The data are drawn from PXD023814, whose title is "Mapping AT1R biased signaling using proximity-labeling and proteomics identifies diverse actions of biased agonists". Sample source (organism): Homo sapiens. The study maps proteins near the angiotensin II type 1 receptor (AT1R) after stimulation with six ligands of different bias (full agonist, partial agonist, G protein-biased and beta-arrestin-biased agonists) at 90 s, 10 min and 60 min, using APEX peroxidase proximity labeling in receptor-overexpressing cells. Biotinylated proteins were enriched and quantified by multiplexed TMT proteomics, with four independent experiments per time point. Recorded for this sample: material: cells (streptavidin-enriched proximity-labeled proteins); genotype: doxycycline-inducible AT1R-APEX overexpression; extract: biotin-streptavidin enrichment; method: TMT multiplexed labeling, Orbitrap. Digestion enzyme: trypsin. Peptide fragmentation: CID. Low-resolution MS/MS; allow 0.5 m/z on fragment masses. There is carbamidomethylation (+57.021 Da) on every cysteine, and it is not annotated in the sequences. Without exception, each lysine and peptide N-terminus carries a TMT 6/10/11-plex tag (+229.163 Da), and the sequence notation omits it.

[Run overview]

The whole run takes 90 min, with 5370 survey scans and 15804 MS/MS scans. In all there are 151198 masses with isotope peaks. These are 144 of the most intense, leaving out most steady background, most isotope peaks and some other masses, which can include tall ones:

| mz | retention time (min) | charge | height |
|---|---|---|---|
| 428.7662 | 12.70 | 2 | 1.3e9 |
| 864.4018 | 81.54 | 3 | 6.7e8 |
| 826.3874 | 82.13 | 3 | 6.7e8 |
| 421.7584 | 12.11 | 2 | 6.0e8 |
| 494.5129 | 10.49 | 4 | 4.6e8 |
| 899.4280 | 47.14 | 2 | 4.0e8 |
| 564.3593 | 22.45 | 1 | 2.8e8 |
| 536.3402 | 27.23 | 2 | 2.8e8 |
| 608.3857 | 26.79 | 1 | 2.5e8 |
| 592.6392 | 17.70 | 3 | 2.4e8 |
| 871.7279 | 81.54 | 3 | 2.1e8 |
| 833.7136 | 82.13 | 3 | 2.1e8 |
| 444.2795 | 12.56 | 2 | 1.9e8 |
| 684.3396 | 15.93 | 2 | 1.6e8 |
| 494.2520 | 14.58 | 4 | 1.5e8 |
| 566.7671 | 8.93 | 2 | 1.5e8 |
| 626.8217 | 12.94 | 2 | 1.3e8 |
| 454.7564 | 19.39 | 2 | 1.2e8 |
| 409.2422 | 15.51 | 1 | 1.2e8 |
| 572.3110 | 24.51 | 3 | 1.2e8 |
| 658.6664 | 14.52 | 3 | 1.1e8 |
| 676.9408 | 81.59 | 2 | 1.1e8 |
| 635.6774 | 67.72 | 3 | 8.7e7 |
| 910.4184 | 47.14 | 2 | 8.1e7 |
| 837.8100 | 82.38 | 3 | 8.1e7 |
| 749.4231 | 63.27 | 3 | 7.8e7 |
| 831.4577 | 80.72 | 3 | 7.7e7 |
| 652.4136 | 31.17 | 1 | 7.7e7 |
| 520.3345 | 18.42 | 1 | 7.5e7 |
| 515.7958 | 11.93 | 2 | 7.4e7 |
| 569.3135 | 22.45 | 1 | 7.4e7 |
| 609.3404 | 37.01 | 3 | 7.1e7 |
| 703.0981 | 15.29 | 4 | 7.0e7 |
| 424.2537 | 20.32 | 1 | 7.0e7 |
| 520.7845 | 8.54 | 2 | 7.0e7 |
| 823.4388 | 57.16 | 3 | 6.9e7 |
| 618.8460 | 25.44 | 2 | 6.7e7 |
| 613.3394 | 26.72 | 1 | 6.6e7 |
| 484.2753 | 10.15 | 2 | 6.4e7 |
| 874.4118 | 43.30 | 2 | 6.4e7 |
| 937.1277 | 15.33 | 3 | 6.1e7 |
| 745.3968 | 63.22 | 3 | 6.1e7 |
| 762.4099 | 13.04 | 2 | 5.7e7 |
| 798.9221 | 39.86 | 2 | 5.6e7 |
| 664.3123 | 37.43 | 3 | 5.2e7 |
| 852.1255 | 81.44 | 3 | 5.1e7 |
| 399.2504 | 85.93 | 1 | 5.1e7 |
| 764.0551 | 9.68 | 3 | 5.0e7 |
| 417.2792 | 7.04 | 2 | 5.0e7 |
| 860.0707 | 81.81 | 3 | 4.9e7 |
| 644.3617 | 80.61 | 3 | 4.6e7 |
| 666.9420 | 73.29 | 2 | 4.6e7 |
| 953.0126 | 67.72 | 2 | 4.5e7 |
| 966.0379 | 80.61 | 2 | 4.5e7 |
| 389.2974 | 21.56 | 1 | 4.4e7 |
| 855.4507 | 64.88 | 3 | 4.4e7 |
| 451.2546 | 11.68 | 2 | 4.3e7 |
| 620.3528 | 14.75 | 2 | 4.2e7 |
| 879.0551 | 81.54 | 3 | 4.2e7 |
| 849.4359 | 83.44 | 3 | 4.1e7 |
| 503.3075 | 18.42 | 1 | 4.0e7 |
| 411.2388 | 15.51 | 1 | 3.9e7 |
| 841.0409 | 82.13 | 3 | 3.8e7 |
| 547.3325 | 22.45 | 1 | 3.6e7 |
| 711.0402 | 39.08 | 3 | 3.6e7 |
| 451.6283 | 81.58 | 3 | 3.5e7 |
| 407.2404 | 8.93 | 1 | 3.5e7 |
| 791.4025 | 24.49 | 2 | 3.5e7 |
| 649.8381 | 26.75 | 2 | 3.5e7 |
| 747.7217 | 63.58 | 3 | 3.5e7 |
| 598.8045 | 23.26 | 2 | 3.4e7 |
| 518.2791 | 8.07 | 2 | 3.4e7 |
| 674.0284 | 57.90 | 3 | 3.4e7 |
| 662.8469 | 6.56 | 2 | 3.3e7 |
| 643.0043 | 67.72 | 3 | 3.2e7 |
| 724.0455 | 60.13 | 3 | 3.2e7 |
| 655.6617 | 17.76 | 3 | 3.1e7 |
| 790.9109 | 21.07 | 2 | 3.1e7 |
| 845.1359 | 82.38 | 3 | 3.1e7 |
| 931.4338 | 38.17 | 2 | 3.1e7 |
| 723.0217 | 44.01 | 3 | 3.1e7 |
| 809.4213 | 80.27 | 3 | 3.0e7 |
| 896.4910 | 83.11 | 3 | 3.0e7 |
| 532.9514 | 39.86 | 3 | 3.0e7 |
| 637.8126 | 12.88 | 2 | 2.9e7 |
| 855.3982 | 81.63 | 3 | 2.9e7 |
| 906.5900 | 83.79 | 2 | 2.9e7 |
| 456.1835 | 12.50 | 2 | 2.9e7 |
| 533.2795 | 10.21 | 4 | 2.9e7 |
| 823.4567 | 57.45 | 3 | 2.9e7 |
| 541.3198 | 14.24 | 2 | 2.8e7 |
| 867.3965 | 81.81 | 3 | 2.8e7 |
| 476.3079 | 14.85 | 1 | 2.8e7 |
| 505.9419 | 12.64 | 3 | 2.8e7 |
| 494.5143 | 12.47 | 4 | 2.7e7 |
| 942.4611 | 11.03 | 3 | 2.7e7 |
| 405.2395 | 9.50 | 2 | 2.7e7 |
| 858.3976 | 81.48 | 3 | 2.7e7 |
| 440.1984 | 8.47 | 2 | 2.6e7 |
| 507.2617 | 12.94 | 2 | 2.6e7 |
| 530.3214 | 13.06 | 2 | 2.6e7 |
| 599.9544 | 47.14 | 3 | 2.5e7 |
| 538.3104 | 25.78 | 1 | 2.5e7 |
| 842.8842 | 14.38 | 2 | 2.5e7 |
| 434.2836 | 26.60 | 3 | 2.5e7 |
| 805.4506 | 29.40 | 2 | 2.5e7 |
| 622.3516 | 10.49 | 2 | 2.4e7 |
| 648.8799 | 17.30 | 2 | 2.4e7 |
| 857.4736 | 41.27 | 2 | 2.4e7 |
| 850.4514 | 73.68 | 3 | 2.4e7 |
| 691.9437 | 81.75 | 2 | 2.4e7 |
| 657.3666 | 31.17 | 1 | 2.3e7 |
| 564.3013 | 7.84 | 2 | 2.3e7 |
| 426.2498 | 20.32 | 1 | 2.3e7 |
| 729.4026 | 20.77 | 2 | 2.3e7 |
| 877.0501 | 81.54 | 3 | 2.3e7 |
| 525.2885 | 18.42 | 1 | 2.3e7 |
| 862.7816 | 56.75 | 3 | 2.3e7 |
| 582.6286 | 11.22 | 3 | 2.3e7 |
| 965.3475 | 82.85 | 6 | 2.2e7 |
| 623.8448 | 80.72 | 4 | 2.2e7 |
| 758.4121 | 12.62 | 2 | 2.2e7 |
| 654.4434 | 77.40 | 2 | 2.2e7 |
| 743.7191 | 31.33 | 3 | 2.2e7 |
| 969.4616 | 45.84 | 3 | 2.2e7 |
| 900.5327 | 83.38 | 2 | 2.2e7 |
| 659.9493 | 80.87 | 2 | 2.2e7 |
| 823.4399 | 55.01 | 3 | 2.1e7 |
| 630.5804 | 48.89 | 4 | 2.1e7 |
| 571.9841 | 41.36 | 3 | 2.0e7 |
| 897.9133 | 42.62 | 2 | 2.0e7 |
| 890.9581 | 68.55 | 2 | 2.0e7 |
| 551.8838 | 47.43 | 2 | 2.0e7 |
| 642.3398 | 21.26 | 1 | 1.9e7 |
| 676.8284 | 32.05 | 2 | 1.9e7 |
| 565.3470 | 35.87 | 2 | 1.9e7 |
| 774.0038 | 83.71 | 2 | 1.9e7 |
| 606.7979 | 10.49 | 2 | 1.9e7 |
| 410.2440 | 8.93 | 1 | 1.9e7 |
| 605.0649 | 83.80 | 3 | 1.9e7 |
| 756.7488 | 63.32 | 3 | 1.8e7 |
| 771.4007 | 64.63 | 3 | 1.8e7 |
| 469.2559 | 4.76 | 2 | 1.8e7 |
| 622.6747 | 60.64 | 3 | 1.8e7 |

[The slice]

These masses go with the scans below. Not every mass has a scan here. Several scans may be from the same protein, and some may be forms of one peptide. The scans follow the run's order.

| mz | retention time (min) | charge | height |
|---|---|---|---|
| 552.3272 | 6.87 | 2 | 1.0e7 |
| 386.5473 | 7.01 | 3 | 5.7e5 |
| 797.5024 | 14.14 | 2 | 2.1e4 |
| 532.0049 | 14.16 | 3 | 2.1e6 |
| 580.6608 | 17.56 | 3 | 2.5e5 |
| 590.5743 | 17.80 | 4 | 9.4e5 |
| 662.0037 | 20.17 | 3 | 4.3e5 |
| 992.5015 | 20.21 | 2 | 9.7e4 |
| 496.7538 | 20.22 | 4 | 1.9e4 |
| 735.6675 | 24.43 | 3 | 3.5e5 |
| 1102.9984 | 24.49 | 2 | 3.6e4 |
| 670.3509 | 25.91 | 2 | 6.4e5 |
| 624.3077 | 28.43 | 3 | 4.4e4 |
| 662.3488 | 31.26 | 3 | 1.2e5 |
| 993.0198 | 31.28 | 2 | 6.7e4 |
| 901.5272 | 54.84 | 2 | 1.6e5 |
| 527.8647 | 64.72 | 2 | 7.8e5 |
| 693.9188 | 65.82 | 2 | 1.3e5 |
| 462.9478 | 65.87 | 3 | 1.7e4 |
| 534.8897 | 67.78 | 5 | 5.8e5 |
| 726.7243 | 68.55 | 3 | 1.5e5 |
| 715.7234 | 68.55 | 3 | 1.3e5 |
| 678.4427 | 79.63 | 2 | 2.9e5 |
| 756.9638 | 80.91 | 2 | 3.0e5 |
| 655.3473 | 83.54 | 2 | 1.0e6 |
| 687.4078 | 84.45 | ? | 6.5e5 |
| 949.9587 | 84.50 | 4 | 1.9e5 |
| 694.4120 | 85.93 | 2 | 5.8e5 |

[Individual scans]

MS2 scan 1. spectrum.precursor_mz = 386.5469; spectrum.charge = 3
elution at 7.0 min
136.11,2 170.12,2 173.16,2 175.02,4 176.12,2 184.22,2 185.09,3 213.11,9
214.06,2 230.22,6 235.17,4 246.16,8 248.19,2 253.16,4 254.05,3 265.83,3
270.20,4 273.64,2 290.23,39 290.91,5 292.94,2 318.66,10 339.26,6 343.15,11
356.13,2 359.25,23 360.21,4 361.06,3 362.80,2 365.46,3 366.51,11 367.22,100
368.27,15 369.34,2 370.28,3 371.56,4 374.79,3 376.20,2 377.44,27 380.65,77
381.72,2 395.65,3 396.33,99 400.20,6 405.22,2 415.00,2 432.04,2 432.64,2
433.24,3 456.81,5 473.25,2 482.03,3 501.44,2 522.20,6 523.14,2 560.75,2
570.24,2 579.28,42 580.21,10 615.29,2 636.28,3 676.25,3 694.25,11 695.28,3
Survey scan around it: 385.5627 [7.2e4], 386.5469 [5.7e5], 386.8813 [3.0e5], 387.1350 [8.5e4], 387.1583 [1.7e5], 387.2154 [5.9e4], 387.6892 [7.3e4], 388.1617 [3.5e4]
Best match: HPDGYLAR
Conf.: near certain, 99%
Other candidates: none close
Marked peaks:
b(1)	367.22
y(7)^2+	396.33
parent-H2O^3+	380.65
y(5) or b(3)	579.28
y(5)^2+ or b(3)^2+	290.23
y(3)	359.25
b(1) M+1	368.27
y(6)	694.25
b(4)^2+	318.66
y(2)	246.16
b(5)^2+	400.20
y(4)	522.20
b(6)^2+	456.81
y(1)	175.02
y(3) M+1	360.21
y(6) M+1	695.28
b(4)	636.28
y(4) M+1	523.14

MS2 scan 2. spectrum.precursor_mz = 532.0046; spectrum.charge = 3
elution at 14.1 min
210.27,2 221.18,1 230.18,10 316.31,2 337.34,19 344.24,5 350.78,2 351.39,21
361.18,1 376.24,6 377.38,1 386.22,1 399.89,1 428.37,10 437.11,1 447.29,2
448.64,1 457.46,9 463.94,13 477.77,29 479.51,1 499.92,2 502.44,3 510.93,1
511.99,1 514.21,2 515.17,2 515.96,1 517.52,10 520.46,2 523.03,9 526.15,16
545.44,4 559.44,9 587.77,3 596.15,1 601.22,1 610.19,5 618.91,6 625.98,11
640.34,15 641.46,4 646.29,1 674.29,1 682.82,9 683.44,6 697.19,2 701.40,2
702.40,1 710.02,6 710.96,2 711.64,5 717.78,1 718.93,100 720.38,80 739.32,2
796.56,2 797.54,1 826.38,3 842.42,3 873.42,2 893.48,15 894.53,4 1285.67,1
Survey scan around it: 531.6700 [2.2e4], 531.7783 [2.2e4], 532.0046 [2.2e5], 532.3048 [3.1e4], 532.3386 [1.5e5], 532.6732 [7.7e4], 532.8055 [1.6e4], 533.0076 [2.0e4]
Best match: NKPGVYTK
Conf.: near certain, 99%
Other candidates: none close
Marked peaks:
b(5)^2+	477.77
b(2)^2+	351.39
parent-H2O^3+	526.15
y(3)	640.34
y(6)	893.48
y(7)^2+	625.98
b(4)^2+	428.37
b(6)^2+	559.44
y(1)	376.24
b(2)-H2O	683.44
b(1)	344.24
y(6) M+1	894.53
y(3) M+1	641.46
y(5)	796.56
y(6)^2+	447.29
y(4)	739.32
b(2)	701.40
y(5) M+1	797.54
y(1) M+1	377.38

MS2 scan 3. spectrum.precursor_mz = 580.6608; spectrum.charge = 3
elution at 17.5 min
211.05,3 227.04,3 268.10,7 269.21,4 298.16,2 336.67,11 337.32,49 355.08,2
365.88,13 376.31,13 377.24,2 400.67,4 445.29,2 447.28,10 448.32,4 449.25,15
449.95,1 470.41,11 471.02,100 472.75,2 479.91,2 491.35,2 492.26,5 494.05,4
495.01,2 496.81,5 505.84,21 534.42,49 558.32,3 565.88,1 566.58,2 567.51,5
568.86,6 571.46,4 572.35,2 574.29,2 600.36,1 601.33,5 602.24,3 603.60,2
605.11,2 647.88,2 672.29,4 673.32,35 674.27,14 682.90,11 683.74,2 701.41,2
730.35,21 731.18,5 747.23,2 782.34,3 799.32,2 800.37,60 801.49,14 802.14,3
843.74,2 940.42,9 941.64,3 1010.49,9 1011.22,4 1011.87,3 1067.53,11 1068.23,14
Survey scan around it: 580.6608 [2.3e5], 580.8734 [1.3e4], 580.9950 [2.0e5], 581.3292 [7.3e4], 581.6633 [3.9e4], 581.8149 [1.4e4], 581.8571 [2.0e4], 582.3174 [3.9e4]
Best match: GNAEAQPLGPEAK
Conf.: near certain, 99%
Other candidates: none close
Marked peaks:
y(7)^2+	471.02
b(6)	800.37
y(4)^2+	337.32
b(9)^2+	534.42
y(4)	673.32
b(8)^2+	505.84
y(5)	730.35
b(7)^2+	449.25
y(4) M+1	674.27
b(6) M+1	801.49
y(1)	376.31
y(5)^2+	365.88
b(5)^2+	336.67
b(9)	1067.53
b(12)^2+	682.90
y(2)	447.28
b(8)	1010.49
y(7)	940.42
b(8)-H2O^2+	496.81
b(4)	601.33
y(5) M+1	731.18
y(2) M+1	448.32
b(5)	672.29
b(6)^2+	400.67
y(3)-H2O	558.32
b(6)-H2O	782.34
y(1) M+1	377.24

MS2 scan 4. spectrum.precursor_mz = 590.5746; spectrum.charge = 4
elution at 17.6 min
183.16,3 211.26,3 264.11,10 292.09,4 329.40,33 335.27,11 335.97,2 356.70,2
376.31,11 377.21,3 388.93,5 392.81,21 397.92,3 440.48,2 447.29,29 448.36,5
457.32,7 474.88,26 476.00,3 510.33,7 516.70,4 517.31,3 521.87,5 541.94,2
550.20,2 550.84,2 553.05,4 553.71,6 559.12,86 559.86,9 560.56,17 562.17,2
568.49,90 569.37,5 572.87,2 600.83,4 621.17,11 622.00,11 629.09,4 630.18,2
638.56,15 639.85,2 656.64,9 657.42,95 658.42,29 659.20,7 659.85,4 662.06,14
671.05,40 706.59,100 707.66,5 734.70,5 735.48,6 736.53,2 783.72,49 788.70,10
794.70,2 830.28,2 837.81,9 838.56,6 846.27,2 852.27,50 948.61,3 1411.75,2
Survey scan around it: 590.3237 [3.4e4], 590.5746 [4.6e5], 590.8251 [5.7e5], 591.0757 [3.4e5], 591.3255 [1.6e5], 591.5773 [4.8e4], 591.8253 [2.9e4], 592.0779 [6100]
Best match: ARPDDEEGAAVAPGHPLAK
Conf.: near certain, 99%
Other candidates: none close
Marked peaks:
b(12)^2+	706.59
y(4)	657.42
b(15)^3+	568.49
b(15)^2+	852.27
b(14)^2+	783.72
b(11)^2+	671.05
y(4)^2+	329.40
y(4) M+1	658.42
y(2)	447.29
y(7)^2+	474.88
b(5)^2+	392.81
y(3)	560.56
b(17)^3+	638.56
b(11)-H2O^2+ or b(18)^3+	662.06
y(1)	376.31
b(10)^2+	621.17
b(4)^2+	335.27
y(14)^2+	788.70
y(9)^2+	559.86
y(8)^2+	510.33
b(2)	457.32
y(2) M+1	448.36
b(7)^2+	521.87
y(5)^2+	397.92
y(7)	948.61
y(1) M+1	377.21
b(12)	1411.75

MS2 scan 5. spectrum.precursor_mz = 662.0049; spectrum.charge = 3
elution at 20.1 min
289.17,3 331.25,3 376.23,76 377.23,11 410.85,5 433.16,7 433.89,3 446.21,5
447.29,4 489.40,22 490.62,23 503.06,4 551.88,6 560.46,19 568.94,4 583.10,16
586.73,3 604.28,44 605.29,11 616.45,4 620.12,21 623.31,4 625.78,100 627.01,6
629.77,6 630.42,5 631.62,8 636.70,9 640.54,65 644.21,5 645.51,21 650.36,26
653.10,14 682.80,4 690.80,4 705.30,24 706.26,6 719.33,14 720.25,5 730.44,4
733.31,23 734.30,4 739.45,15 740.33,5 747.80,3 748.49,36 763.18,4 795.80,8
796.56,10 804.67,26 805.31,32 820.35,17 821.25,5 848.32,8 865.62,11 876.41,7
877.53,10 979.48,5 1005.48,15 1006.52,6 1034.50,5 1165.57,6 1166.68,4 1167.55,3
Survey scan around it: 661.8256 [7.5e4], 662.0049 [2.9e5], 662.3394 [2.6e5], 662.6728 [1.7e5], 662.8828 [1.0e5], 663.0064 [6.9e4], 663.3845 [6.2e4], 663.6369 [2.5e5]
Best match: ETCLSGQNCTDIK
Conf.: near certain, 99%
Other candidates: none close
Marked peaks:
y(1)	376.23
b(9)^2+	640.54
y(3)	604.28
b(11)^2+	748.49
b(12)^2+	805.31
y(4)	705.30
y(6)^2+	490.62
b(4)	733.31
y(2)	489.40
b(3)	620.12
b(8)^2+	560.46
b(5)	820.35
y(8)^2+	583.10
b(11)-H2O^2+	739.45
b(7)	1005.48
y(1) M+1	377.23
y(3) M+1	605.29
y(5)	865.62
b(6)	877.53
y(5)-NH3	848.32
b(7) M+1	1006.52
y(4) M+1	706.26
y(6)	979.48
b(5) M+1	821.25
b(10)^2+	690.80
y(10)^2+	682.80
b(4) M+1	734.30
a(1)	331.25

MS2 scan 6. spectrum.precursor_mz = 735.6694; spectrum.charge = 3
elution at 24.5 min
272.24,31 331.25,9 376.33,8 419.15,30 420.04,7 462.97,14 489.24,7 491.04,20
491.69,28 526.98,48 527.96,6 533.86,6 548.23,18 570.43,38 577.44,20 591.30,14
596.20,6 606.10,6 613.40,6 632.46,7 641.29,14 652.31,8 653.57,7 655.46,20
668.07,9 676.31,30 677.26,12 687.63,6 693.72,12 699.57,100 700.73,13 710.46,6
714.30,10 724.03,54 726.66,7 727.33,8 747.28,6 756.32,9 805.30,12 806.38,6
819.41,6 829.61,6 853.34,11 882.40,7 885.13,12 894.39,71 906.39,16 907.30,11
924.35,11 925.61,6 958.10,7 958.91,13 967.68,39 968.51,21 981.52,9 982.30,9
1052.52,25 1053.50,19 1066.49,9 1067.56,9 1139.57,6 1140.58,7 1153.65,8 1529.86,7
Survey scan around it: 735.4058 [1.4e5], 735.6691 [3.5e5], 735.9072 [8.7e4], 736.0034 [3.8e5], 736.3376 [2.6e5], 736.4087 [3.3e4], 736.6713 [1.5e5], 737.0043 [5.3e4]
Best match: TPYFDAGASCTEQEM(ox)PR
Conf.: near certain, 99%
Other candidates: none close
Marked peaks:
b(8)^2+	526.98
b(15)^2+	967.68
b(9)^2+	570.43
y(2)	272.24
y(3)	419.15
y(5)	676.31
b(8)	1052.52
y(9)^2+	577.44
b(8) M+1	1053.50
y(4)	548.23
y(7)	906.39
b(6)^2+	462.97
y(11)^2+ or b(10)-H2O^2+	641.29
b(3)	591.30
y(6)	805.30
b(14)-H2O^2+	885.13
y(5) M+1	677.26
b(5)	853.34
b(6)	924.35
y(7) M+1	907.30
b(1)	331.25
b(12)-H2O^2+	756.32
b(7)	981.52
y(8)	1066.49
y(3) M+1	420.04
y(11)-H2O^2+	632.46
b(12)	1529.86
b(9)	1139.57
y(6) M+1	806.38
y(8)^2+	533.86
a(4)	710.46
b(13)^2+	829.61

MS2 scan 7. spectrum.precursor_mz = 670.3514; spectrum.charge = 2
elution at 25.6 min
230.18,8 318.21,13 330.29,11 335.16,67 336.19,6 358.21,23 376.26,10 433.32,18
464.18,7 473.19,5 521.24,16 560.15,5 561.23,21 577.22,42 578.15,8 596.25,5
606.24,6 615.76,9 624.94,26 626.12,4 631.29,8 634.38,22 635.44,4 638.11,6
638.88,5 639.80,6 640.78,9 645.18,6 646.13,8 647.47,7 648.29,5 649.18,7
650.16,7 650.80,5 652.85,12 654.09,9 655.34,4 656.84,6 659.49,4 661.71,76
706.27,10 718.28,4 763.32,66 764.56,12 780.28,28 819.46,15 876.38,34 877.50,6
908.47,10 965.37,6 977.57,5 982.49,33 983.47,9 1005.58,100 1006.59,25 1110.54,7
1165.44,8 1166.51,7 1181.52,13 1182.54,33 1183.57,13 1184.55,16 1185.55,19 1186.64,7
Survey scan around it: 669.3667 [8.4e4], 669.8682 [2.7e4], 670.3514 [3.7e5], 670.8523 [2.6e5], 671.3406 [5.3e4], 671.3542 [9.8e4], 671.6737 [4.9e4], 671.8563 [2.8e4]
Best match: QYLELECR
Conf.: near certain, 99%
Other candidates: none close
Marked peaks:
b(6)	1005.58
parent-H2O^2+	661.71
y(2)	335.16
b(4)	763.32
y(4)	577.22
b(5)	876.38
y(7)	982.49
b(6) M+1	1006.59
b(1)	358.21
b(3)	634.38
b(2)	521.24
y(6)	819.46
y(2)-NH3	318.21
a(1)	330.29
y(5)	706.27
y(7) M+1	983.47
y(4) M+1	578.15
b(7)	1165.44
b(7) M+1	1166.51
y(3)	464.18
y(7)-NH3	965.37
b(5) M+1	877.50
y(4)-NH3	560.15
a(6)	977.57
b(3) M+1	635.44

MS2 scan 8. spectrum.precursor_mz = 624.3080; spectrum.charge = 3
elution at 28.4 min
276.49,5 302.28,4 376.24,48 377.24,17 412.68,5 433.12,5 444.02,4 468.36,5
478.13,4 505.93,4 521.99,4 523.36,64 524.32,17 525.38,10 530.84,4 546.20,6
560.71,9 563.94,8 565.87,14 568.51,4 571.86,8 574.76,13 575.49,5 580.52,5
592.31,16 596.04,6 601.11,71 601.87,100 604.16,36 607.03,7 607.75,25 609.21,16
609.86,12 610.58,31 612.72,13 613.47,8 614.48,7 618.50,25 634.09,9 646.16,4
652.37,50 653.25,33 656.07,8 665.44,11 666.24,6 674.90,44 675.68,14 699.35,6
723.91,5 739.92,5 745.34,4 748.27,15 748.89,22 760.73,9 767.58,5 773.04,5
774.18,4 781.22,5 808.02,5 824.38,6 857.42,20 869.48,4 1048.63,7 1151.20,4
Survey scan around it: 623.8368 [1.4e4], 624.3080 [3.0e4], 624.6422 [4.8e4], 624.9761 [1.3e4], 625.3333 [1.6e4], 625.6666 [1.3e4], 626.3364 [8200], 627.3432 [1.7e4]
Best match: ENMPCGETAEFK
Conf.: near certain, 99%
Other candidates: none close
Marked peaks:
b(9)-H2O^2+	601.11
y(2)	523.36
y(3)	652.37
y(1)	376.24
b(10)^2+	674.90
b(3)	604.16
b(9)^2+	610.58
parent-H2O^3+	618.50
y(1) M+1	377.24
b(8)-H2O^2+	565.87
b(8)^2+	574.76
y(5)	824.38
y(7)^2+	505.93

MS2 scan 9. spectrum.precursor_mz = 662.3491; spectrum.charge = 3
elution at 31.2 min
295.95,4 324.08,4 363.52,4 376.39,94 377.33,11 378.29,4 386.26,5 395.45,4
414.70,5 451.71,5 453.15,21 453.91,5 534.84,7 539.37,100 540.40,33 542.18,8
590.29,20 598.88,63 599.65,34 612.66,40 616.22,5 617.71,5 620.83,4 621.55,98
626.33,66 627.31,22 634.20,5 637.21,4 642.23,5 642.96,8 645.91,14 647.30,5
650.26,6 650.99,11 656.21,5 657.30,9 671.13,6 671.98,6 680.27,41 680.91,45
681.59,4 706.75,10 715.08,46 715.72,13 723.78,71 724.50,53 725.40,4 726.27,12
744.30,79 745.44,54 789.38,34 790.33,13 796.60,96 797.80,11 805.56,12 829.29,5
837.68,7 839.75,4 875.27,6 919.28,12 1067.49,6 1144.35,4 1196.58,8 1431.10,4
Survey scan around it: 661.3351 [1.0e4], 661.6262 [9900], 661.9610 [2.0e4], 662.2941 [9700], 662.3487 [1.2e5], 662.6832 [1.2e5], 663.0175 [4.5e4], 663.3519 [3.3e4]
Best match: ALQDSPPEEYSYK
Conf.: near certain, 99%
Other candidates: none close
Marked peaks:
y(2)	539.37
y(8)^2+	621.55
b(12)-H2O^2+	796.60
y(1)	376.39
b(5)	744.30
b(11)^2+	723.78
y(3)	626.33
b(9)^2+	598.88
b(11)-H2O^2+	715.08
b(10)^2+	680.27
y(4)	789.38
y(2) M+1	540.40
y(3) M+1	627.31
b(9)-H2O^2+ or b(9)-NH3^2+	590.29
y(4) M+1	790.33
b(12)^2+	805.56
b(5)-H2O	726.27
y(1) M+1	377.33
b(4)	657.30
b(3)	542.18
b(9)	1196.58
b(8)	1067.49
a(2)	386.26
y(4)^2+	395.45
y(7)	1144.35

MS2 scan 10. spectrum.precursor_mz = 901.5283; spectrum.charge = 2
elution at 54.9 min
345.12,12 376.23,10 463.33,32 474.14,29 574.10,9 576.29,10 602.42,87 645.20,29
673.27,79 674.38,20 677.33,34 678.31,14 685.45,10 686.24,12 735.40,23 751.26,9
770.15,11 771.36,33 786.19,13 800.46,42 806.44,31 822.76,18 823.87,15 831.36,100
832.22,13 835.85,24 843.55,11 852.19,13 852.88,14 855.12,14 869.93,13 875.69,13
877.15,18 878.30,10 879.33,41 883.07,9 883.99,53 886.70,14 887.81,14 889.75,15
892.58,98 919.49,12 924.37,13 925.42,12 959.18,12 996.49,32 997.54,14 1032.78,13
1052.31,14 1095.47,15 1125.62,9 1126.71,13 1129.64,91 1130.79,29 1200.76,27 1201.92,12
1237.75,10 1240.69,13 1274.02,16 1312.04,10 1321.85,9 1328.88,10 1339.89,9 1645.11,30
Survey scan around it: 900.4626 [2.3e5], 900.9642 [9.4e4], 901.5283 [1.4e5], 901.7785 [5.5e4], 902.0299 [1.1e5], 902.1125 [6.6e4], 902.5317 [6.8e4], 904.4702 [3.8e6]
Best match: DEQAPLLETISK
Conf.: near certain, 99%
Other candidates: none close
Marked peaks:
parent-H2O^2+	892.58
y(8)	1129.64
b(3)	602.42
b(4)	673.27
y(4)	677.33
y(2)	463.33
b(7)	996.49
y(5)	806.44
y(8) M+1	1130.79
a(4)	645.20
b(2)	474.14
y(9)	1200.76
b(4) M+1	674.38
y(4) M+1	678.31
b(7) M+1	997.54
y(9) M+1	1201.92
y(6)	919.49
b(1)	345.12
y(3)	576.29
y(1)	376.23
y(10)	1328.88
b(8)	1125.62

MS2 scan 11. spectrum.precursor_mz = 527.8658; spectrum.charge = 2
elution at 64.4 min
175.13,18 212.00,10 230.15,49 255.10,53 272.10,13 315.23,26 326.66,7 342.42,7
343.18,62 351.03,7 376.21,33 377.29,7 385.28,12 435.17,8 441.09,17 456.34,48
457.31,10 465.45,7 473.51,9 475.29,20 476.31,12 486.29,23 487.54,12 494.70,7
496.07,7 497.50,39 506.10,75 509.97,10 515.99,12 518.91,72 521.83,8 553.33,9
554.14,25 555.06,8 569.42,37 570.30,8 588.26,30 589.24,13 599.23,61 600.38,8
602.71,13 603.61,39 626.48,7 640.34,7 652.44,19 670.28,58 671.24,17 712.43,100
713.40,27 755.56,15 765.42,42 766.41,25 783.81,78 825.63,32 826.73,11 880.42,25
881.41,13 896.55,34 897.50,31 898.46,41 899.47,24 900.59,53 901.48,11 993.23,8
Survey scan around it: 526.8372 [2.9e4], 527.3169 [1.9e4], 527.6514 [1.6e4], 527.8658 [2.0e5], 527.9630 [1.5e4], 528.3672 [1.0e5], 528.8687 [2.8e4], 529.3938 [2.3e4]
Best match: LLLTLPR
Conf.: near certain, 99%
Other candidates: none close
Marked peaks:
y(6)	712.43
parent-H2O^2+	518.91
b(1)	343.18
y(5)	599.23
b(2)	456.34
b(3)	569.42
y(6) M+1	713.40
a(1)	315.23
y(4)	486.29
b(4)-H2O	652.44
y(1)	175.13
a(5)	755.56
y(2)	272.10
y(3)	385.28
b(2) M+1	457.31
y(5) M+1	600.38
b(3) M+1	570.30

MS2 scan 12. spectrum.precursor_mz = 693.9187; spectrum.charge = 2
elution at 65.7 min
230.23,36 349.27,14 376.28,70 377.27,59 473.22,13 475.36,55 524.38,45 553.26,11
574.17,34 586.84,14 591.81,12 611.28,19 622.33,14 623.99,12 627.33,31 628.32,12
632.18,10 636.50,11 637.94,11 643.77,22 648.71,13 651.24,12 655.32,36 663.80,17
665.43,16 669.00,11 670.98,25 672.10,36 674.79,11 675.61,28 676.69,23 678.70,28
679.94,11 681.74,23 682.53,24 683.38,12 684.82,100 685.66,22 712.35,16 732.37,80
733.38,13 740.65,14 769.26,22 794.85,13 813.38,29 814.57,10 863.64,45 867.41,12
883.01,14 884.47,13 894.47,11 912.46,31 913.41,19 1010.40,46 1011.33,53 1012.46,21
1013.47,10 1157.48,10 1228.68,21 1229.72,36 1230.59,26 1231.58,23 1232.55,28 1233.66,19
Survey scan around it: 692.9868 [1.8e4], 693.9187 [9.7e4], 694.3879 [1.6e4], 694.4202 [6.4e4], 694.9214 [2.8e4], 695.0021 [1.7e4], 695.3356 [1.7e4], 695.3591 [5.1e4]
Best match: FFMGTVVK
Conf.: near certain, 99%
Other candidates: none close
Marked peaks:
parent-H2O^2+	684.82
y(5)	732.37
y(1)	376.28
y(2)	475.36
b(7)	1011.33
y(7)	1010.40
b(2)	524.38
y(6)	863.64
b(3)	655.32
y(3)	574.17
a(3)	627.33
b(6)	912.46
b(5)	813.38
y(4)	675.61
b(7) M+1	1012.46
b(6) M+1	913.41
b(4)	712.35
a(1)	349.27
y(5) M+1	733.38
b(6)-H2O	894.47
b(5) M+1	814.57

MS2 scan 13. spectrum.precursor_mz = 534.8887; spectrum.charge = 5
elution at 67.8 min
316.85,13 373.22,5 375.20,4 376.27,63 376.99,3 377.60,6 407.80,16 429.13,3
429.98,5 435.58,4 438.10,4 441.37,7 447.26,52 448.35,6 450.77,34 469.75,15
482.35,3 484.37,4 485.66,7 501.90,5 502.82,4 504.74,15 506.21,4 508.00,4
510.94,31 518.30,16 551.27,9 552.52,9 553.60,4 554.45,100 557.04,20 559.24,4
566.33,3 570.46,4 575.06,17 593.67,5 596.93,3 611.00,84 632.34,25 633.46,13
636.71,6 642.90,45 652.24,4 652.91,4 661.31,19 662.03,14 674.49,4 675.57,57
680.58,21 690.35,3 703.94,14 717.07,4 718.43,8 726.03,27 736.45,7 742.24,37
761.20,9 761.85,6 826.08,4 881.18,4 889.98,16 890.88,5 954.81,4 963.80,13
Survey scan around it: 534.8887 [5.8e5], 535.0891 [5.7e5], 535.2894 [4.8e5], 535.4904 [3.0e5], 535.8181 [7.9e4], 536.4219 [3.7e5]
Best match: LGEHNIDVLEGN(deam)EQFINAAK
Conf.: very likely, 90%
Other candidates: none close
Marked peaks:
b(8)^2+	554.45
b(9)^2+	611.00
y(1)	376.27
b(10)^2+	675.57
y(2)	447.26
y(7)^2+	510.94
y(11)^2+	726.03
y(4)	632.34
y(10)^2+	661.31
y(3)	518.30
b(7)^2+	504.74
b(11)^2+	703.94
y(4)^2+	316.85
y(4) M+1	633.46
b(15)^2+	963.80
b(12)^2+	761.20
y(2) M+1	448.35
b(13)^2+	826.08

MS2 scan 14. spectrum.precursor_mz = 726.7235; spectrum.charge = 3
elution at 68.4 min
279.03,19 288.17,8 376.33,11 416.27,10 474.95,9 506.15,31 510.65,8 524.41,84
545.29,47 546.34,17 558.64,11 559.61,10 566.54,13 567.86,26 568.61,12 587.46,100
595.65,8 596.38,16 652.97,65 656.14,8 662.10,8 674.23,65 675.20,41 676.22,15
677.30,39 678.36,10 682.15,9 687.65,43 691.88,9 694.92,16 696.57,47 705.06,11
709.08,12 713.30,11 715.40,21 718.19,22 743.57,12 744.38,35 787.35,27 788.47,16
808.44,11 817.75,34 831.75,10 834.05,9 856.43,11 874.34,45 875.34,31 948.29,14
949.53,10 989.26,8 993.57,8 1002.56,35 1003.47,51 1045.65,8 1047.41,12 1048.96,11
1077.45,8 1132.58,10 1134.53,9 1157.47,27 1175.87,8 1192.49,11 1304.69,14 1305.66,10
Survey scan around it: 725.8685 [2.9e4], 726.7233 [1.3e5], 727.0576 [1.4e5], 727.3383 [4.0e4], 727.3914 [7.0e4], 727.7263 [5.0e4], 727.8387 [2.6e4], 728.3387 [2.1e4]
Best match: YIPTEDVSGLSLEEQLR
Conf.: near certain, 99%
Other candidates: none close
Marked peaks:
b(9)-H2O^2+	587.46
b(7)^2+	524.41
b(10)^2+	652.97
y(5)	674.23
y(4)	545.29
b(11)^2+	696.57
y(7)	874.34
b(16)^2+	1002.56
b(13)^2+	817.75
y(7) M+1	875.34
b(2)	506.15
y(6)	787.35
b(8)^2+	567.86
y(4) M+1	546.34
b(9)^2+	596.38
b(6)	948.29
b(10)	1304.69
y(10)^2+	566.54
b(7)	1047.41
y(7)-H2O	856.43
b(13)-H2O^2+	808.44
y(3)	416.27
b(10) M+1	1305.66
b(8)	1134.53
y(2)	288.17
y(5)-H2O	656.14
b(16)-H2O^2+	993.57

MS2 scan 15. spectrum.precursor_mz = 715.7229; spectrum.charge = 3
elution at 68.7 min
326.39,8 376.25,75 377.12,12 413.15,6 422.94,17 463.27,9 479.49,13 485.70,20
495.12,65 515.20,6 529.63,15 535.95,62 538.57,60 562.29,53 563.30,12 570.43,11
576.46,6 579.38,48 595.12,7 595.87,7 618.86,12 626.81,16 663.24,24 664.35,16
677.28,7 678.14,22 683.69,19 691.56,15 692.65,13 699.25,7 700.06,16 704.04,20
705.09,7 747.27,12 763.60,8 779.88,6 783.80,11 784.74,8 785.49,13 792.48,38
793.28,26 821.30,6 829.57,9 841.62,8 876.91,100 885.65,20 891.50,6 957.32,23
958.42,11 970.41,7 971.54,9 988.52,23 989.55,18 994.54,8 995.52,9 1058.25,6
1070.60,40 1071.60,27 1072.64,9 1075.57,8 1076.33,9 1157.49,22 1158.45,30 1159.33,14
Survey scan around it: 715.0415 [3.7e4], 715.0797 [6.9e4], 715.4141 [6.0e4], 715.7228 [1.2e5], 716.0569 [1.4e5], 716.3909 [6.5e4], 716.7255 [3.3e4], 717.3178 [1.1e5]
Best match: GSEEDPLLSPVETWK
Conf.: near certain, 99%
Other candidates: none close
Marked peaks:
y(1)	376.25
b(8)^2+	535.95
y(7)^2+	538.57
y(2)	562.29
b(9)^2+	579.38
b(8)	1070.60
y(4) or b(13)^2+	792.48
b(8) M+1	1071.60
y(3)	663.24
b(7)	957.32
y(6)	988.52
b(9)	1157.49
b(14)^2+	885.65
y(10)^2+	700.06
b(7)^2+	479.49
b(10)-H2O^2+	618.86
b(5)	747.27
y(1) M+1	377.12
y(2) M+1	563.30
b(9)-H2O^2+	570.43
b(7) M+1	958.42
y(6)-NH3	971.54
y(7)	1075.57
y(6)-H2O	970.41
y(8)^2+	595.12
b(11)^2+	677.28
y(5)	891.50

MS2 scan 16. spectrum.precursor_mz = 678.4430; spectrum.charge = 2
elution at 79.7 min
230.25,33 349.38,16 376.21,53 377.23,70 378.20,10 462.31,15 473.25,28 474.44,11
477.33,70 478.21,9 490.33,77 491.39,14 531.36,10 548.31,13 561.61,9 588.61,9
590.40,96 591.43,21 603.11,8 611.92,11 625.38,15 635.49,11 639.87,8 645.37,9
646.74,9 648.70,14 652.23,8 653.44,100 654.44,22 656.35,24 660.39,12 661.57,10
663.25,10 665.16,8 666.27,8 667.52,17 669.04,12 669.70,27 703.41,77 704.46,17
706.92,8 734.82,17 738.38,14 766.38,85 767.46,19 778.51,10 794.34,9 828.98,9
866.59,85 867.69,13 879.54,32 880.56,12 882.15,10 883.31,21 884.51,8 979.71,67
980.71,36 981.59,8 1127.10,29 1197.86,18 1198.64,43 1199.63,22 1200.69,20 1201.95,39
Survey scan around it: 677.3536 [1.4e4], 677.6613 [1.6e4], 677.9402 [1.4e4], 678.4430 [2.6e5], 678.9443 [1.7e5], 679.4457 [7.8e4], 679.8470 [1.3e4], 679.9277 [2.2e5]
Best match: FLYIITK
Conf.: very likely, 95%
Other candidates: FLYLLTK - long shot, 5%
Marked peaks (first sequence):
b(3)	653.44
y(3)	590.40
y(5)	866.59
b(4)	766.38
b(2)	490.33
y(4)	703.41
b(1)	377.23
y(2)	477.33
y(6)	979.71
y(1)	376.21
y(6) M+1	980.71
b(5)	879.54
parent-H2O^2+	669.70
b(3) M+1	654.44
y(3) M+1	591.43
b(4) M+1	767.46
y(4) M+1	704.46
a(1)	349.38
a(3)	625.38
a(2)	462.31
b(2) M+1	491.39
y(5) M+1	867.69
b(5) M+1	880.56
b(1) M+1	378.20
y(2) M+1	478.21

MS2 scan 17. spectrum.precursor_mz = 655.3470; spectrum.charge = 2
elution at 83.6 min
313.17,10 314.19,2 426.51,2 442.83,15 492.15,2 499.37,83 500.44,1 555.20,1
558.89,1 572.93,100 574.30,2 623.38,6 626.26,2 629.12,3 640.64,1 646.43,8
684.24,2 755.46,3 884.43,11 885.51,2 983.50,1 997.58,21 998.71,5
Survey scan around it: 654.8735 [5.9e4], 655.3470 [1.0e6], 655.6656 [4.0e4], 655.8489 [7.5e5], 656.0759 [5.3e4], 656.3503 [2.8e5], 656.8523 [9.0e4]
Best match: DPEIAELFF
Conf.: near certain, 99%
Other candidates: none close
Marked peaks:
b(7)	997.58
b(6)	884.43
y(2)	313.17
parent-H2O^2+	646.43
b(7) M+1	998.71
b(5)	755.46
b(4)	684.24
b(6) M+1	885.51

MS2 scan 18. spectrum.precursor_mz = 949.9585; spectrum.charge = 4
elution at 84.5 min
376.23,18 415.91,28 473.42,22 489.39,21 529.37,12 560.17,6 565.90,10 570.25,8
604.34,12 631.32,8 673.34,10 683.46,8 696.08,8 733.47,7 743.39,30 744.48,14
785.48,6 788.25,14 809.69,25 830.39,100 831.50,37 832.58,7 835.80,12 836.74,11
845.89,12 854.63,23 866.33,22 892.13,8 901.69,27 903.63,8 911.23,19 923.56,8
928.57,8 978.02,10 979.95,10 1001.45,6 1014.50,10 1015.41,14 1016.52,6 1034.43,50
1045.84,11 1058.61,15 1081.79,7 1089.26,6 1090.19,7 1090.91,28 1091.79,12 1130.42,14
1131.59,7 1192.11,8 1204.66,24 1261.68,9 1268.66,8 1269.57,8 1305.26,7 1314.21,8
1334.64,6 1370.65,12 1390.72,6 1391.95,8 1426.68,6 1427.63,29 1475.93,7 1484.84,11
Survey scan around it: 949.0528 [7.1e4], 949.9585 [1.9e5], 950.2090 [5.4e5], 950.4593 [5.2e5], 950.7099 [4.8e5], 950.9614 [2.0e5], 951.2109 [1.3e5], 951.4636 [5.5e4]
Best match: LWTLSANDMEDDSMDLIDSDELLDPEDLK
Conf.: near certain, 99%
Other candidates: none close
Marked peaks:
y(5) or b(5)	830.39
b(16)^2+	1034.43
b(4)	743.39
b(17)^2+	1090.91
y(5)^2+ or b(5)^2+	415.91
y(12)^2+	809.69
y(6)^2+	473.42
y(2)	489.39
y(1)	376.23
y(7)	1058.61
b(4) M+1	744.48
b(7)	1015.41
b(8)	1130.42
y(3)	604.34
b(2)	529.37
y(16)^2+	1045.84
b(8)^2+	565.90
y(15)^2+	979.95
b(9)	1261.68
y(20)^2+	1268.66
y(22)^2+	1391.95
b(8) M+1	1131.59
y(4)	733.47
b(10)	1390.72
b(23)^2+	1426.68
y(17)^2+	1089.26
b(7) M+1	1016.52

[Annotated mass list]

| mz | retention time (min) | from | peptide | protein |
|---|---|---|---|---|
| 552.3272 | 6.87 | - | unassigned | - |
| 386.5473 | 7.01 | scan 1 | HPDGYLAR | SRGAP1 |
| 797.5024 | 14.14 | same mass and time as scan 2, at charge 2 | NKPGVYTK | Trypsin (P00761) of Sus scrofa (or a close relative), a contaminant |
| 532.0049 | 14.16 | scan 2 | NKPGVYTK | Trypsin (P00761) of Sus scrofa (or a close relative), a contaminant |
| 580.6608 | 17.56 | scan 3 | GNAEAQPLGPEAK | ERICH5 |
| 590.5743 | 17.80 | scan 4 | ARPDDEEGAAVAPGHPLAK | FLVCR1 |
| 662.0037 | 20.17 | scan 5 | ETCLSGQNCTDIK | ARHGAP5 |
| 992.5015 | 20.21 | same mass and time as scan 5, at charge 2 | ETCLSGQNCTDIK | ARHGAP5 |
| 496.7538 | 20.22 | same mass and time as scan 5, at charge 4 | ETCLSGQNCTDIK | ARHGAP5 |
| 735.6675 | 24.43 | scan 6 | TPYFDAGASCTEQEM(ox)PR | NECTIN2 |
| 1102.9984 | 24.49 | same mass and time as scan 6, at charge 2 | TPYFDAGASCTEQEM(ox)PR | NECTIN2 |
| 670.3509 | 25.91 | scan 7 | QYLELECR | TAOK1 |
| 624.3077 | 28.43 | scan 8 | ENMPCGETAEFK | OXR1 |
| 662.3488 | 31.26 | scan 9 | ALQDSPPEEYSYK | FLVCR1 |
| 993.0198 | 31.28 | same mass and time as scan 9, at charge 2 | ALQDSPPEEYSYK | FLVCR1 |
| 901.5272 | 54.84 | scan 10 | DEQAPLLETISK | ERICH5 |
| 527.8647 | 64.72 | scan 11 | LLLTLPR | SRGAP1 (or a close relative) |
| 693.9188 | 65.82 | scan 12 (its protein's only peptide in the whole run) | FFMGTVVK | PLA2G4A (rests on one peptide) |
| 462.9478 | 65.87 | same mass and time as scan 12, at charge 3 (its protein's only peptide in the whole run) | FFMGTVVK | PLA2G4A (rests on one peptide) |
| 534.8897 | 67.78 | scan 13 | LGEHNIDVLEGN(deam)EQFINAAK | Trypsin (P00761) of Sus scrofa, a contaminant |
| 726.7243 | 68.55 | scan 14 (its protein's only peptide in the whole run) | YIPTEDVSGLSLEEQLR | BIRC2 (rests on one peptide) |
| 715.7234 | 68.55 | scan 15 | GSEEDPLLSPVETWK | ARHGAP5 |
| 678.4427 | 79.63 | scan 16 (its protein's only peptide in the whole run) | FLYIITK | TBCD (or a close relative) (rests on one peptide) |
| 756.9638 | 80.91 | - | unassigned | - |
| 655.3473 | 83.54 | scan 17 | DPEIAELFF | TAOK1 |
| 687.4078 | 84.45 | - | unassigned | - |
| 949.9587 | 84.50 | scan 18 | LWTLSANDMEDDSMDLIDSDELLDPEDLK | CIAPIN1 |
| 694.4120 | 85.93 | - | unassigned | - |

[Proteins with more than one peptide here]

- Scans 1 and 11: 2 peptides of SLIT-ROBO Rho GTPase-activating protein 1 (SRGAP1, Q7Z6B7). These scans cover residues 619-625 and 840-847 of its 1085 residues. 1 of the peptides could also come from a close relative.
- Scans 2 and 13: 2 peptides of Trypsin (P00761, Sus scrofa), a common contaminant. These scans cover residues 58-77 and 209-216 of its 231 residues. 1 of the peptides could also come from a close relative.
- Scans 3 and 10: 2 peptides of Glutamate-rich protein 5 (ERICH5, Q6P6B1). These scans cover residues 145-157 and 212-223 of its 374 residues.
- Scans 4 and 9: 2 peptides of Choline/ethanolamine transporter FLVCR1 (FLVCR1, Q9Y5Y0). These scans cover residues 2-20 and 310-322 of its 555 residues.
- Scans 5 and 15: 2 peptides of Rho GTPase-activating protein 5 (ARHGAP5, Q13017). These scans cover residues 555-567 and 1194-1208 of its 1502 residues.
- Scans 7 and 17: 2 peptides of Serine/threonine-protein kinase TAO1 (TAOK1, Q7L7X3). These scans cover residues 12-20 and 609-616 of its 1001 residues.